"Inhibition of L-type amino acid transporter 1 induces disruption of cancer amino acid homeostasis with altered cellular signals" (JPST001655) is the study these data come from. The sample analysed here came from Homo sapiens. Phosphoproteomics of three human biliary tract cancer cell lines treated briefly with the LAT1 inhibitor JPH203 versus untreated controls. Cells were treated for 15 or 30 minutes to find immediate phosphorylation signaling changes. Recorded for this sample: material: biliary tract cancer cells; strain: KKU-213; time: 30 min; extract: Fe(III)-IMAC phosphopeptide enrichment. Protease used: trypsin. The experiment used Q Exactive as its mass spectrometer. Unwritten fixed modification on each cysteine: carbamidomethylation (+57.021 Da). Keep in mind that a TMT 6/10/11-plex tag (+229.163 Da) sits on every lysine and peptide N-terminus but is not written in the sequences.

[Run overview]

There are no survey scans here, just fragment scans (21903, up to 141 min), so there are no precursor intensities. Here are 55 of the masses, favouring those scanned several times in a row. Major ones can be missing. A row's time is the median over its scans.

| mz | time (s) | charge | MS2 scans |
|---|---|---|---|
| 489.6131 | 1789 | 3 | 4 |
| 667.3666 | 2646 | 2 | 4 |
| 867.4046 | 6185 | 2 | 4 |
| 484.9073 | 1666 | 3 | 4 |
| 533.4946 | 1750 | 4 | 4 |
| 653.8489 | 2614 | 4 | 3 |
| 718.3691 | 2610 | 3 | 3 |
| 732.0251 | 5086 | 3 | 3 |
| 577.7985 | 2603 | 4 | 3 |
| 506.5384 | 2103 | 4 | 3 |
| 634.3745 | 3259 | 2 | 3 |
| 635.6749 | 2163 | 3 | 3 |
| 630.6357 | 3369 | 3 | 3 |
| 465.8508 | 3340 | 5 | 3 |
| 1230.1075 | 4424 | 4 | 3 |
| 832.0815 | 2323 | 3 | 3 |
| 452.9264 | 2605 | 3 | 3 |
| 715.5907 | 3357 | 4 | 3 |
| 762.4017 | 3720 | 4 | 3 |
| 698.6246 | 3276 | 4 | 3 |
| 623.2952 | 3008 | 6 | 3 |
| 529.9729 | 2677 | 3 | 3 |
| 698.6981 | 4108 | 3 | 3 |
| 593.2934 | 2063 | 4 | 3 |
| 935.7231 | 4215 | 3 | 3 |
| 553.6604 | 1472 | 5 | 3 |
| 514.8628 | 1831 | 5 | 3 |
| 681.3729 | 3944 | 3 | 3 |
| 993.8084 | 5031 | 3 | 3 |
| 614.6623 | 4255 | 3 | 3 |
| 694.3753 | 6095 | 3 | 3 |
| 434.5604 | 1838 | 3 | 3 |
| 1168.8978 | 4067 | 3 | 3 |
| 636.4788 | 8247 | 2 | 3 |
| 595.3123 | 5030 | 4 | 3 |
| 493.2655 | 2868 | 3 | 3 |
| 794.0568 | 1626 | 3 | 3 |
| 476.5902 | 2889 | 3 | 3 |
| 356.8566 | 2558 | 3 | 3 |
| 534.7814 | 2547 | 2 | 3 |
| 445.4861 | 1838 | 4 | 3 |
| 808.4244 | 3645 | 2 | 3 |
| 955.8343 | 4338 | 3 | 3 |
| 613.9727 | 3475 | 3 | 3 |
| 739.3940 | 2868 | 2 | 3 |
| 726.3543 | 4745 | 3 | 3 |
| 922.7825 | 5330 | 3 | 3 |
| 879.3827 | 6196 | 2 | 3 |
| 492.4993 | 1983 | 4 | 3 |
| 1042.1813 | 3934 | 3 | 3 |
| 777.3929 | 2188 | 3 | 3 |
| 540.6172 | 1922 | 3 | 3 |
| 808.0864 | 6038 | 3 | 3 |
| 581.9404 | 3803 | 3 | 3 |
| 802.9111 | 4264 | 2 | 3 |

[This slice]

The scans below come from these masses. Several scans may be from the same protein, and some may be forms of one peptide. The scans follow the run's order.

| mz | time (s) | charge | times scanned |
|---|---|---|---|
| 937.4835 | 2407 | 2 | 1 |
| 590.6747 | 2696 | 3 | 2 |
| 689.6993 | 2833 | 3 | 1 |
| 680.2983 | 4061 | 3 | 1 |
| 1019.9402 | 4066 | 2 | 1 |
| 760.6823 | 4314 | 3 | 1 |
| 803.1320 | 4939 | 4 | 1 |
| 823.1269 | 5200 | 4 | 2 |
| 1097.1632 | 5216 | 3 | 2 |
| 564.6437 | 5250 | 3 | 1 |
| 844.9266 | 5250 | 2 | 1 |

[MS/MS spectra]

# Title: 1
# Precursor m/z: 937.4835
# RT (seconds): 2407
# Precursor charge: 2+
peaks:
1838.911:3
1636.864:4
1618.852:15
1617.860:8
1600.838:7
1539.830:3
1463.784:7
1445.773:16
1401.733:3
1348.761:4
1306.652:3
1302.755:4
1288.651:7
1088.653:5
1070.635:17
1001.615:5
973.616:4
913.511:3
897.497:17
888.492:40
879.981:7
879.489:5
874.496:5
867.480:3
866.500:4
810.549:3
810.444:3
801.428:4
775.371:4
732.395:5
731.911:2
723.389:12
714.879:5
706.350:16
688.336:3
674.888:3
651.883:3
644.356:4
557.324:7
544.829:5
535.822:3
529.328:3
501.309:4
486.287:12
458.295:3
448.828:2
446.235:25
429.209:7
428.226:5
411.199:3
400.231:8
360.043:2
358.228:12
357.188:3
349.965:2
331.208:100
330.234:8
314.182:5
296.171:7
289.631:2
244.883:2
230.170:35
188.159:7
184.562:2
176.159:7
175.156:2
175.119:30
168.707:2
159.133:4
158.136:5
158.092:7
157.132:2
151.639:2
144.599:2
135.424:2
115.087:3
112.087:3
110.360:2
Ranked matches: {"QQASKSPY[Phospho]N[Deamidated]GVR": "85%"}
Annotated peaks: y1 +R = 175.12, y3 +GV = 331.21, y4 +N[Deamidated] = 446.24, b1 +Q = 358.23, b2 +Q = 486.29, b3 +A = 557.32, b4 +S = 644.36, b5 +K = 1001.62, b6 +S = 1088.65, b6^2 = 544.83, y1-NH3 = 158.09, y3-NH3 = 314.18, y4-H2O = 428.23, y4-NH3 = 429.21, b6-H2O = 1070.64, b6-H2O^2 = 535.82, b8-NH3^2 = 706.35, a1 = 330.23, a2 = 458.30, a3 = 529.33, a5 = 973.62, precursor-H3PO4^2 = 888.49, imm. R-NH3 = 112.09, intact tag = 230.17

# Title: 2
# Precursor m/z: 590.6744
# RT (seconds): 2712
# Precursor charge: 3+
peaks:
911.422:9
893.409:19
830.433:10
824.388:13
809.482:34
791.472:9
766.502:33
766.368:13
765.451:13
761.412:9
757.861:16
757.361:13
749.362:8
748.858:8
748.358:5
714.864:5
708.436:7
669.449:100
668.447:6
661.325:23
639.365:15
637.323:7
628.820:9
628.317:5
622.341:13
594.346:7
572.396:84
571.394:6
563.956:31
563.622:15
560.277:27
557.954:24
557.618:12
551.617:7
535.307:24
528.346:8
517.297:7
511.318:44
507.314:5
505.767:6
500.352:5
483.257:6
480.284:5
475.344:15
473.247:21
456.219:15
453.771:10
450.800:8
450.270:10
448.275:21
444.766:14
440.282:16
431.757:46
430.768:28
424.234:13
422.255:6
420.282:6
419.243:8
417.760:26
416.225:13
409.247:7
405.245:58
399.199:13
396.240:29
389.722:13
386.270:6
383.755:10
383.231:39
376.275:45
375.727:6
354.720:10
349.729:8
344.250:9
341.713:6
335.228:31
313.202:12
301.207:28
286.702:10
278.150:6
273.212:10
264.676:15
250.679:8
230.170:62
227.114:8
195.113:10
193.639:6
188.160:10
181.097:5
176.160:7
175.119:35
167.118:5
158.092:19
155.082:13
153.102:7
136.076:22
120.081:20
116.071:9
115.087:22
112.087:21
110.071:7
Ranked matches: {"RAAPTT[Phospho]PPPPVK": "50%", "RAAPT[Phospho]TPPPPVK": "45%"}
Annotated peaks, taking the likeliest candidate: y1 +K = 376.28, y2 +V = 475.34, y3 +P = 572.40, y3^2 = 286.70, y4 +P = 669.45, y4^2 = 335.23, y5 +P = 766.50, y5^2 = 383.76, b1 +R = 386.27, b1^2 = 193.64, b3 +AA = 528.35, b3^2 = 264.68, b4^2 +P = 313.20, b2-NH3 = 440.28, b3-NH3 = 511.32, b5-H2O = 708.44, b5-H2O^2 = 354.72, b6-H3PO4 = 809.48, b6-H3PO4^2 = 405.25, b7-H3PO4^2 = 453.77, a3 = 500.35, imm. R-NH3 = 112.09, intact tag = 230.17

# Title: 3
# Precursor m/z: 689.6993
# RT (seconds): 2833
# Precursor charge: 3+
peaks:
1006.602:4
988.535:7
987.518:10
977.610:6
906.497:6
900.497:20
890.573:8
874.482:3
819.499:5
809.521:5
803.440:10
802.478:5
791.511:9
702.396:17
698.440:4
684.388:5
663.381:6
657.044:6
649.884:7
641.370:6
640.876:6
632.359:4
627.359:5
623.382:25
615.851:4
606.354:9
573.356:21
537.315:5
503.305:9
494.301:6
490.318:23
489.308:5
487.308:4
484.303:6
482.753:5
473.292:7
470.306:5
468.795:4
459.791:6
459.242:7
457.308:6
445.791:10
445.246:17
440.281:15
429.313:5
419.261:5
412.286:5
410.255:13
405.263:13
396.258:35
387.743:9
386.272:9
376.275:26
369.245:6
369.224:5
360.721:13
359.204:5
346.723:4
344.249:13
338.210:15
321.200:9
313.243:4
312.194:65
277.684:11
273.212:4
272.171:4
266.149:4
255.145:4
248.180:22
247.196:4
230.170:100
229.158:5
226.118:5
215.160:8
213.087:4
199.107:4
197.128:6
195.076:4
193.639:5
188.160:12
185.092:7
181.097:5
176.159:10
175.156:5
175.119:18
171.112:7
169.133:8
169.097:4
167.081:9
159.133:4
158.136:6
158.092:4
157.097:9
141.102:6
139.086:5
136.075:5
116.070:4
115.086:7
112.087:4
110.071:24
Ranked matches: {"RAPS[Phospho]PVVSPTEM[Oxidation]NK": "90%"}
Annotated peaks: y1 +K = 376.28, y2 +N = 490.32, y6^2 = 482.75, b1 +R = 386.27, b1^2 = 193.64, b2 +A = 457.31, b2^2 = 229.16, b3^2 +P = 277.68, b6^2 +S[Phospho]PV = 459.24, y2-NH3 = 473.29, y3-CH4SO = 573.36, y4-CH4SO = 702.40, y5-CH4SO = 803.44, y6-CH4SO = 900.50, b2-NH3 = 440.28, b4-H3PO4 = 623.38, b4-H3PO4^2 = 312.19, b5-H3PO4^2 = 360.72, b6-H3PO4 = 819.50, b6-H3PO4^2 = 410.26, b7-H3PO4^2 = 459.79, b8-H3PO4^2 = 503.31, a2 = 429.31, imm. R-NH3 = 112.09, intact tag = 230.17

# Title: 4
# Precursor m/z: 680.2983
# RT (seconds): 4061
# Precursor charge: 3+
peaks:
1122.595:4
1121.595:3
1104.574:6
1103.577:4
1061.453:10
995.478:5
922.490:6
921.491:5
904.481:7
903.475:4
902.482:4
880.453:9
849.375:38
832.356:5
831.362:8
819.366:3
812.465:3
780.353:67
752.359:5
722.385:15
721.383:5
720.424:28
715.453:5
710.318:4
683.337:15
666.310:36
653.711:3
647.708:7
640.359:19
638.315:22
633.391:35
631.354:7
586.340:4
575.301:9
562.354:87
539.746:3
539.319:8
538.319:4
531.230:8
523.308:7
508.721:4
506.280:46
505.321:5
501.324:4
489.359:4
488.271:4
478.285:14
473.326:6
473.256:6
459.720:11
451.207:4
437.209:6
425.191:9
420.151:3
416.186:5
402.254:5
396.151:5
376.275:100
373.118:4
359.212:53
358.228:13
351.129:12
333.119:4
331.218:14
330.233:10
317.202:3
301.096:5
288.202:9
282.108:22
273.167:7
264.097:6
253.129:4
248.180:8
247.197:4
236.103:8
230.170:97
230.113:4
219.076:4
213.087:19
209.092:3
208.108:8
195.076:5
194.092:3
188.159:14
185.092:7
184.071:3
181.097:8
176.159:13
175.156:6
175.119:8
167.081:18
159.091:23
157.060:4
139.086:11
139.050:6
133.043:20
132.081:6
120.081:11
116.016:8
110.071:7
Ranked matches: {"EFCNS[Phospho]PDCSAWK": "99%"}
Annotated peaks: y1 +K = 376.28, y2 +W = 562.35, y3 +A = 633.39, y3^2 = 317.20, y4 +S = 720.42, y5 +C = 880.45, y6 +D = 995.48, b1 +E = 359.21, b2 +F = 506.28, b3 +C = 666.31, b4 +N = 780.35, y2-NH3^2 = 273.17, b2-H2O = 488.27, b5-H3PO4 = 849.38, b7-H3PO4 = 1061.45, a1 = 331.22, a2 = 478.29, a3 = 638.32, a4 = 752.36, internal-PD-CO = 185.09, internal-PD = 213.09, internal-PDC = 373.12, imm. F = 120.08, imm. C(cam) = 133.04, imm. W = 159.09, intact tag = 230.17

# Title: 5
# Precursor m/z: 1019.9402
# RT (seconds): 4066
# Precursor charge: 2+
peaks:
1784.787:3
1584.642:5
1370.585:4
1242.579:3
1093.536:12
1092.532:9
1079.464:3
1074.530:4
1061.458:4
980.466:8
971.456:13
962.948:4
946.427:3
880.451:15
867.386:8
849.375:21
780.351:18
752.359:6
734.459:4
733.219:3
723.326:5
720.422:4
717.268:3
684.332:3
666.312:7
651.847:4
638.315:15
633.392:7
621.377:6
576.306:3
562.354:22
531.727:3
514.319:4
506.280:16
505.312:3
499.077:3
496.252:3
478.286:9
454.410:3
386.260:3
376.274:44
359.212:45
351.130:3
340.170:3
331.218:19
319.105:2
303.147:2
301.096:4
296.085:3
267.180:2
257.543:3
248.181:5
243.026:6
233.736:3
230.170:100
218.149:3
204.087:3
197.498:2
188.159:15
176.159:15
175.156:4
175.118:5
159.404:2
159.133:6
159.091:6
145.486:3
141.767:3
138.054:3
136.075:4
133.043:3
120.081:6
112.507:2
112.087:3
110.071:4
Same neutral mass as scan 4, at another charge and at about the same time. Shared peaks include scan 4's b2, b3, b4, y1, y2, y3, y4 and y5.
Ranked matches: {"EFCNS[Phospho]PDCSAWK": "99%"}
Annotated peaks: y1 +K = 376.27, y2 +W = 562.35, y3 +A = 633.39, y4 +S = 720.42, y5 +C = 880.45, y7 +PD = 1092.53, b1 +E = 359.21, b2 +F = 506.28, b3 +C = 666.31, b4 +N = 780.35, y7-H2O = 1074.53, b5-H3PO4 = 849.38, b6-H3PO4 = 946.43, b7-H3PO4 = 1061.46, a1 = 331.22, a2 = 478.29, a3 = 638.32, a4 = 752.36, internal-CSA-H2O = 301.10, internal-CSA = 319.11, internal-PDCSAW = 717.27, imm. F = 120.08, imm. C(cam) = 133.04, imm. W = 159.09, intact tag = 230.17, y7 13C = 1093.54

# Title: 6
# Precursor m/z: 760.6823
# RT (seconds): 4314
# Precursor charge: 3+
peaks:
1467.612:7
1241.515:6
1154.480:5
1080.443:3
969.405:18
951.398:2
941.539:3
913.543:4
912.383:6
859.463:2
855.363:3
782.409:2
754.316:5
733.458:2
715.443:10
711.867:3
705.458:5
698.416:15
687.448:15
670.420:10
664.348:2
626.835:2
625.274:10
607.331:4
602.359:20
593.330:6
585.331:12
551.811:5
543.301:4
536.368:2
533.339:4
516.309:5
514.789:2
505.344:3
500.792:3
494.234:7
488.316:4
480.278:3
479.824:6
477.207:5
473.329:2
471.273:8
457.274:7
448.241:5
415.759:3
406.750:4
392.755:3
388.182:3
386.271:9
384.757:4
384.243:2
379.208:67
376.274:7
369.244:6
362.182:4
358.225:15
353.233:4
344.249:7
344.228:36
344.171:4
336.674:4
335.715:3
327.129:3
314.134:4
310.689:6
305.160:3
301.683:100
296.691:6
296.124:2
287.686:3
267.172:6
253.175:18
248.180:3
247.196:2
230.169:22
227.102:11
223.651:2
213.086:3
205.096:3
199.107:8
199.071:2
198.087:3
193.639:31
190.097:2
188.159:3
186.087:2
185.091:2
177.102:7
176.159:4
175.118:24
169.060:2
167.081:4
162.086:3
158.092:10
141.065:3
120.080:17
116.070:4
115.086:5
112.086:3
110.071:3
Ranked matches: {"RFS[Phospho]IPESGQGGTEMDGFR": "99%"}
Annotated peaks: y1 +R = 175.12, y3 +GF = 379.21, y4 +D = 494.23, y5 +M = 625.27, y6 +E = 754.32, y7 +T = 855.36, y8 +G = 912.38, y9 +G = 969.41, y11 +GQ = 1154.48, y12 +S = 1241.52, y14 +PE = 1467.61, b1 +R = 386.27, b1^2 = 193.64, b2 +F = 533.34, b2^2 = 267.17, y1-NH3 = 158.09, y2-NH3 = 305.16, y3-NH3 = 362.18, y4-NH3 = 477.21, y9-H2O = 951.40, y10-NH3 = 1080.44, b2-NH3 = 516.31, b3-H3PO4 = 602.36, b3-H3PO4^2 = 301.68, b4-H3PO4 = 715.44, b4-H3PO4^2 = 358.23, b5-H3PO4^2 = 406.75, b6-H3PO4 = 941.54, b6-H3PO4^2 = 471.27, b7-H3PO4^2 = 514.79, b8-H3PO4^2 = 543.30, b9-H3PO4^2 = 607.33, b11-H3PO4^2 = 664.35, a2 = 505.34, internal-GF-CO = 177.10, internal-GQ = 186.09, internal-PE-CO = 199.11, internal-GF = 205.10, internal-PE = 227.10, internal-PES-H2O = 296.12, internal-PES = 314.13, imm. R-NH3 = 112.09, imm. F = 120.08, intact tag = 230.17

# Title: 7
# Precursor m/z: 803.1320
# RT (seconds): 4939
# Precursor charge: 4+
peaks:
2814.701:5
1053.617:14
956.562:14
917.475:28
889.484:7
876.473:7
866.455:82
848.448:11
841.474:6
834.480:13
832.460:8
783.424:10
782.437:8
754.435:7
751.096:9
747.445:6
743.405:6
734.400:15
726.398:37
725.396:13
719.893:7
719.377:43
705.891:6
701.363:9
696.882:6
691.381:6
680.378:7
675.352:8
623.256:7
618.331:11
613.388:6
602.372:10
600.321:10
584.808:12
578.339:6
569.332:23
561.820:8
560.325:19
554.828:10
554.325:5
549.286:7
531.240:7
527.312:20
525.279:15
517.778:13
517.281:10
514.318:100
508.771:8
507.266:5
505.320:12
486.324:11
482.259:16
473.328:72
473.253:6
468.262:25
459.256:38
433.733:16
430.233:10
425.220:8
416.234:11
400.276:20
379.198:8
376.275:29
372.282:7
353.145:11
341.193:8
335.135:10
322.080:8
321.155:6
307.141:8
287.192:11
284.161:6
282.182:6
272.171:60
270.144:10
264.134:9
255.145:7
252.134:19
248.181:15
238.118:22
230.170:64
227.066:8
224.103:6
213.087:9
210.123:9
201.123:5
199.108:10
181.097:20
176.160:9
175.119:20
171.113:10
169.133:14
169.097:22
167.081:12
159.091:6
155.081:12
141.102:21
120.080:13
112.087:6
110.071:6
Ranked matches: {"GLNPDGT[Phospho]PALS[Phospho]TLGGFSPASKPSS[Phospho]PR": "35%", "GLNPDGT[Phospho]PALST[Phospho]LGGFSPASKPSS[Phospho]PR": "35%", "GLNPDGT[Phospho]PALSTLGGFS[Phospho]PASKPSS[Phospho]PR": "15%"}
Annotated peaks, taking the likeliest candidate: y1 +R = 175.12, y2 +P = 272.17, y5 +PSS[Phospho] = 623.26, b1 +G = 287.19, b2 +L = 400.28, b3 +N = 514.32, b5 +PD = 726.40, b6 +G = 783.42, y2-NH3 = 255.15, y3-H3PO4 = 341.19, y5-H3PO4 = 525.28, y9-H3PO4^2 = 569.33, y13-H3PO4^2 = 743.41, b7-H3PO4 = 866.46, a2 = 372.28, a3 = 486.32, internal-PAL = 282.18, internal-PASK = 613.39, imm. R-NH3 = 112.09, imm. F = 120.08, intact tag = 230.17

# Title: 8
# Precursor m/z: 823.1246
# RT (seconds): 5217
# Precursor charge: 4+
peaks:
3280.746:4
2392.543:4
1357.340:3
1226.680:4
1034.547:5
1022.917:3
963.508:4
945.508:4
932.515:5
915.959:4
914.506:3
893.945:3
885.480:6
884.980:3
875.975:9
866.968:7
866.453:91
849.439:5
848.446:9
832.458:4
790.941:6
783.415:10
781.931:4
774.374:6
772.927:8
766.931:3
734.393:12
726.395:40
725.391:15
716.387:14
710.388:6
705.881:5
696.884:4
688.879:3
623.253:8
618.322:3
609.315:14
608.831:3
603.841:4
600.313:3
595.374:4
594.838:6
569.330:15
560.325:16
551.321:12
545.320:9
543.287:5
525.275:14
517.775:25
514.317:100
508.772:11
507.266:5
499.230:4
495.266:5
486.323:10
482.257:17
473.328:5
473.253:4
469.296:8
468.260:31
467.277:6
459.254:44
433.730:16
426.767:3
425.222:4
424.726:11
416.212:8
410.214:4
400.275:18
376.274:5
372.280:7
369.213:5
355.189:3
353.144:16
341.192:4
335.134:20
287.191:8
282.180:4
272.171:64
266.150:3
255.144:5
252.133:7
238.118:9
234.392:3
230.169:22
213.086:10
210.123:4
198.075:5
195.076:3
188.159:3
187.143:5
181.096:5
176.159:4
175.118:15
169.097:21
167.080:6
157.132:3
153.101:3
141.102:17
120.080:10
Ranked matches: {"GLNPDGT[Phospho]PALST[Phospho]LGGFS[Phospho]PASKPSS[Phospho]PR": "45%", "GLNPDGT[Phospho]PALS[Phospho]TLGGFS[Phospho]PASKPSS[Phospho]PR": "45%"}
Annotated peaks, taking the likeliest candidate: y1 +R = 175.12, y2 +P = 272.17, y5 +PSS[Phospho] = 623.25, y9^2 = 618.32, b1 +G = 287.19, b2 +L = 400.28, b3 +N = 514.32, b5 +PD = 726.40, b6 +G = 783.42, y2-NH3 = 255.14, y3-H3PO4 = 341.19, y5-H3PO4 = 525.28, y9-H3PO4^2 = 569.33, y9-H2O^2 = 609.32, b7-H3PO4 = 866.45, b8-H3PO4 = 963.51, b9-H3PO4 = 1034.55, a2 = 372.28, a3 = 486.32, internal-PA-CO = 141.10, internal-PA = 169.10, internal-PD = 213.09, internal-PAL = 282.18, internal-PALS = 369.21, imm. F = 120.08, intact tag = 230.17

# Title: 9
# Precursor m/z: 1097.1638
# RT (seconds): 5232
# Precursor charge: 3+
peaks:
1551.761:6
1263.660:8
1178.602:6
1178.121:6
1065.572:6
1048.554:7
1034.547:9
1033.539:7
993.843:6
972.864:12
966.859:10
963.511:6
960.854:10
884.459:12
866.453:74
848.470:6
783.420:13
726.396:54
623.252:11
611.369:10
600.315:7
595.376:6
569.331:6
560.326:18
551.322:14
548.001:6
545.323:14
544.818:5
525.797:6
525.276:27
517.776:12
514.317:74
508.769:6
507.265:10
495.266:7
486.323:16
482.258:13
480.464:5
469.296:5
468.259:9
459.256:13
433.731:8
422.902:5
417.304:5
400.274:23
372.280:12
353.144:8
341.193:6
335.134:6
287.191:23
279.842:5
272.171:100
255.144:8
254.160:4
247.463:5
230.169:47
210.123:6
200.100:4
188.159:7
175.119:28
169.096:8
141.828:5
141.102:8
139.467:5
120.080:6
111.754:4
Ranked matches: {"GLNPDGT[Phospho]PALS[Phospho]TLGGFS[Phospho]PASKPSS[Phospho]PR": "45%", "GLNPDGT[Phospho]PALST[Phospho]LGGFS[Phospho]PASKPSS[Phospho]PR": "35%", "GLNPDGT[Phospho]PALS[Phospho]T[Phospho]LGGFSPASKPSS[Phospho]PR": "10%"}
Annotated peaks, taking the likeliest candidate: y1 +R = 175.12, y2 +P = 272.17, y5 +PSS[Phospho] = 623.25, b1 +G = 287.19, b2 +L = 400.27, b3 +N = 514.32, b4 +P = 611.37, b5 +D = 726.40, b6 +G = 783.42, y2-H2O = 254.16, y2-NH3 = 255.14, y3-H3PO4 = 341.19, y5-H3PO4 = 525.28, y9-H3PO4^2 = 569.33, b7-H3PO4 = 866.45, b8-H3PO4 = 963.51, b9-H3PO4 = 1034.55, a2 = 372.28, a3 = 486.32, internal-PA-CO = 141.10, internal-PA = 169.10, imm. F = 120.08, intact tag = 230.17

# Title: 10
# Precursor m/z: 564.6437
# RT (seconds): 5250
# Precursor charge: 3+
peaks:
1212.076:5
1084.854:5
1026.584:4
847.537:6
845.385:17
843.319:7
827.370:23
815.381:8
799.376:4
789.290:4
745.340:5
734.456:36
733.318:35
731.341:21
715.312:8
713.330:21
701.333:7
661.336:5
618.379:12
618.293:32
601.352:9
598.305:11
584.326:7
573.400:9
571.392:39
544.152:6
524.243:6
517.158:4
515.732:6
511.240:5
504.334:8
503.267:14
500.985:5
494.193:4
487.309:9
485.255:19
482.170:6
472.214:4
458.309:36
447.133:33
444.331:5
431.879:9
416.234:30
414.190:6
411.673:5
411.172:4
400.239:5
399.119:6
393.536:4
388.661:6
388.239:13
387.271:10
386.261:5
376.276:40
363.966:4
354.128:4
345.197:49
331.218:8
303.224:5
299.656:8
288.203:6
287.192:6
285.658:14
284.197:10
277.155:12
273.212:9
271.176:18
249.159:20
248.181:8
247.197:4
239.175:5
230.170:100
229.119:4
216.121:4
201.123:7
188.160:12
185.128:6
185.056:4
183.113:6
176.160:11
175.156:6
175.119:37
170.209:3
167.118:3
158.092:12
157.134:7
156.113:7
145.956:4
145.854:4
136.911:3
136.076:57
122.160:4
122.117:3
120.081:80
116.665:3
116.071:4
Ranked matches: {"TS[Dehydrated]SEDNLYLAVLR": "55%", "TSS[Dehydrated]EDNLYLAVLR": "35%"}
Annotated peaks, taking the likeliest candidate: y1 +R = 175.12, y2 +L = 288.20, y3 +V = 387.27, y4 +A = 458.31, y5 +L = 571.39, y6 +Y = 734.46, y7 +L = 847.54, b1 +T = 331.22, b2 +S[Dehydrated] = 400.24, b5 +SED = 731.34, b6 +N = 845.39, y1-NH3 = 158.09, y2-NH3 = 271.18, b4-H2O = 598.31, b5-H2O = 713.33, b6-H2O = 827.37, a1 = 303.22, internal-LAV = 284.20, imm. Y = 136.08, intact tag = 230.17

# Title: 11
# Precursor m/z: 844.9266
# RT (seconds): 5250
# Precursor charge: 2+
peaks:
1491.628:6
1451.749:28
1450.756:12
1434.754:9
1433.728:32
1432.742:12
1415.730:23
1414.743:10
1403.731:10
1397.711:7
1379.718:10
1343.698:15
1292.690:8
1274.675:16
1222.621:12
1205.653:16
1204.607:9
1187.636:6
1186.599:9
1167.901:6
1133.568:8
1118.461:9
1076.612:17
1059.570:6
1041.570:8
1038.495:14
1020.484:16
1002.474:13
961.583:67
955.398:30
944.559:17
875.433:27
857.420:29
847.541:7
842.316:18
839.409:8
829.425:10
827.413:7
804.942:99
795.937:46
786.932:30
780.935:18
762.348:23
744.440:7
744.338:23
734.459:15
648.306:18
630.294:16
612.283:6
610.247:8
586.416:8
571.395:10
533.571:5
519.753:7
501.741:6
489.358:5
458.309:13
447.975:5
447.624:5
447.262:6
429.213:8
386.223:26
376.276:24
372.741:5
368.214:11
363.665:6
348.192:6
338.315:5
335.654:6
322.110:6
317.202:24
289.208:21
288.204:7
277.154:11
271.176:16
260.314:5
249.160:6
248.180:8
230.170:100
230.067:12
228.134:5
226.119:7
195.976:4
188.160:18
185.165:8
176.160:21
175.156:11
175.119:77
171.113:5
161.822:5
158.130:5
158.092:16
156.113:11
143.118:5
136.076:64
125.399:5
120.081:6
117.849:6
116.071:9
Ranked matches: {"SS[Phospho]EDNLYLAVLR": "98%"}
Annotated peaks: y1 +R = 175.12, y2 +L = 288.20, y4 +AV = 458.31, y5 +L = 571.40, y6 +Y = 734.46, y7 +L = 847.54, y8 +N = 961.58, y9 +D = 1076.61, y10 +E = 1205.65, b1 +S = 317.20, b5 = 842.32, b6 +L = 955.40, b7 +Y = 1118.46, y1-NH3 = 158.09, y2-NH3 = 271.18, y8-NH3 = 944.56, y10-H2O = 1187.64, y11-H3PO4 = 1274.68, b2-H3PO4 = 386.22, b4-H3PO4 = 630.29, b5-H3PO4 = 744.34, b6-H3PO4 = 857.42, b7-H3PO4 = 1020.48, b8-H3PO4 = 1133.57, b9-H3PO4 = 1204.61, a1 = 289.21, precursor-H3PO4^2 = 795.94, internal-AV-CO = 143.12, internal-AV = 171.11, internal-NL = 228.13, internal-LY-CO = 249.16, internal-LY = 277.15, internal-YLA = 348.19, internal-YLAV = 447.26, imm. Y = 136.08, intact tag = 230.17

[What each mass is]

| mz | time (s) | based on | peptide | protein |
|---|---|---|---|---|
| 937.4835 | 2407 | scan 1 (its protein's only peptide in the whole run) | QQASKSPY[Phospho]N[Deamidated]GVR | CCNL1 (rests on one peptide) |
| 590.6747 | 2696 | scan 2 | RAAPTT[Phospho]PPPPVK (site uncertain) | NCKIPSD |
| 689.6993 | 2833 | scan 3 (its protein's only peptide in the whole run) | RAPS[Phospho]PVVSPTEM[Oxidation]NK | SHANK2 (rests on one peptide) |
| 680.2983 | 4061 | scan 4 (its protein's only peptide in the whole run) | EFCNS[Phospho]PDCSAWK | NEMP1 (rests on one peptide) |
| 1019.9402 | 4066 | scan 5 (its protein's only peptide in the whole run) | EFCNS[Phospho]PDCSAWK | NEMP1 (rests on one peptide) |
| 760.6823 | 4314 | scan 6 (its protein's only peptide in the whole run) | RFS[Phospho]IPESGQGGTEMDGFR | RIPK3 (rests on one peptide) |
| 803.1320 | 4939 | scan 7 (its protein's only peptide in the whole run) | GLNPDGT[Phospho]PALS[Phospho]TLGGFSPASKPSS[Phospho]PR (site uncertain) | CCNL1 (rests on one peptide) |
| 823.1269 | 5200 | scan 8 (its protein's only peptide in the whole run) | GLNPDGT[Phospho]PALST[Phospho]LGGFS[Phospho]PASKPSS[Phospho]PR (site uncertain) | CCNL1 (rests on one peptide) |
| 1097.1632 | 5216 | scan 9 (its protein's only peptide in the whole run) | GLNPDGT[Phospho]PALS[Phospho]TLGGFS[Phospho]PASKPSS[Phospho]PR (site uncertain) | CCNL1 (rests on one peptide) |
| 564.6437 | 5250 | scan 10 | TS[Dehydrated]SEDNLYLAVLR (site uncertain) | PLEC |
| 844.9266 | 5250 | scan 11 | SS[Phospho]EDNLYLAVLR | PLEC |

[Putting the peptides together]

- Scans 1, 7, 8 and 9: 2 peptides of Cyclin-L1 (CCNL1, Q9UK58). These scans cover residues 319-344 and 369-380 of its 526 residues.
- Scans 10 and 11: 2 peptides of Isoform 4 of Plectin (PLEC, Q15149-4). These scans cover residues 19-31 of its 4547 residues.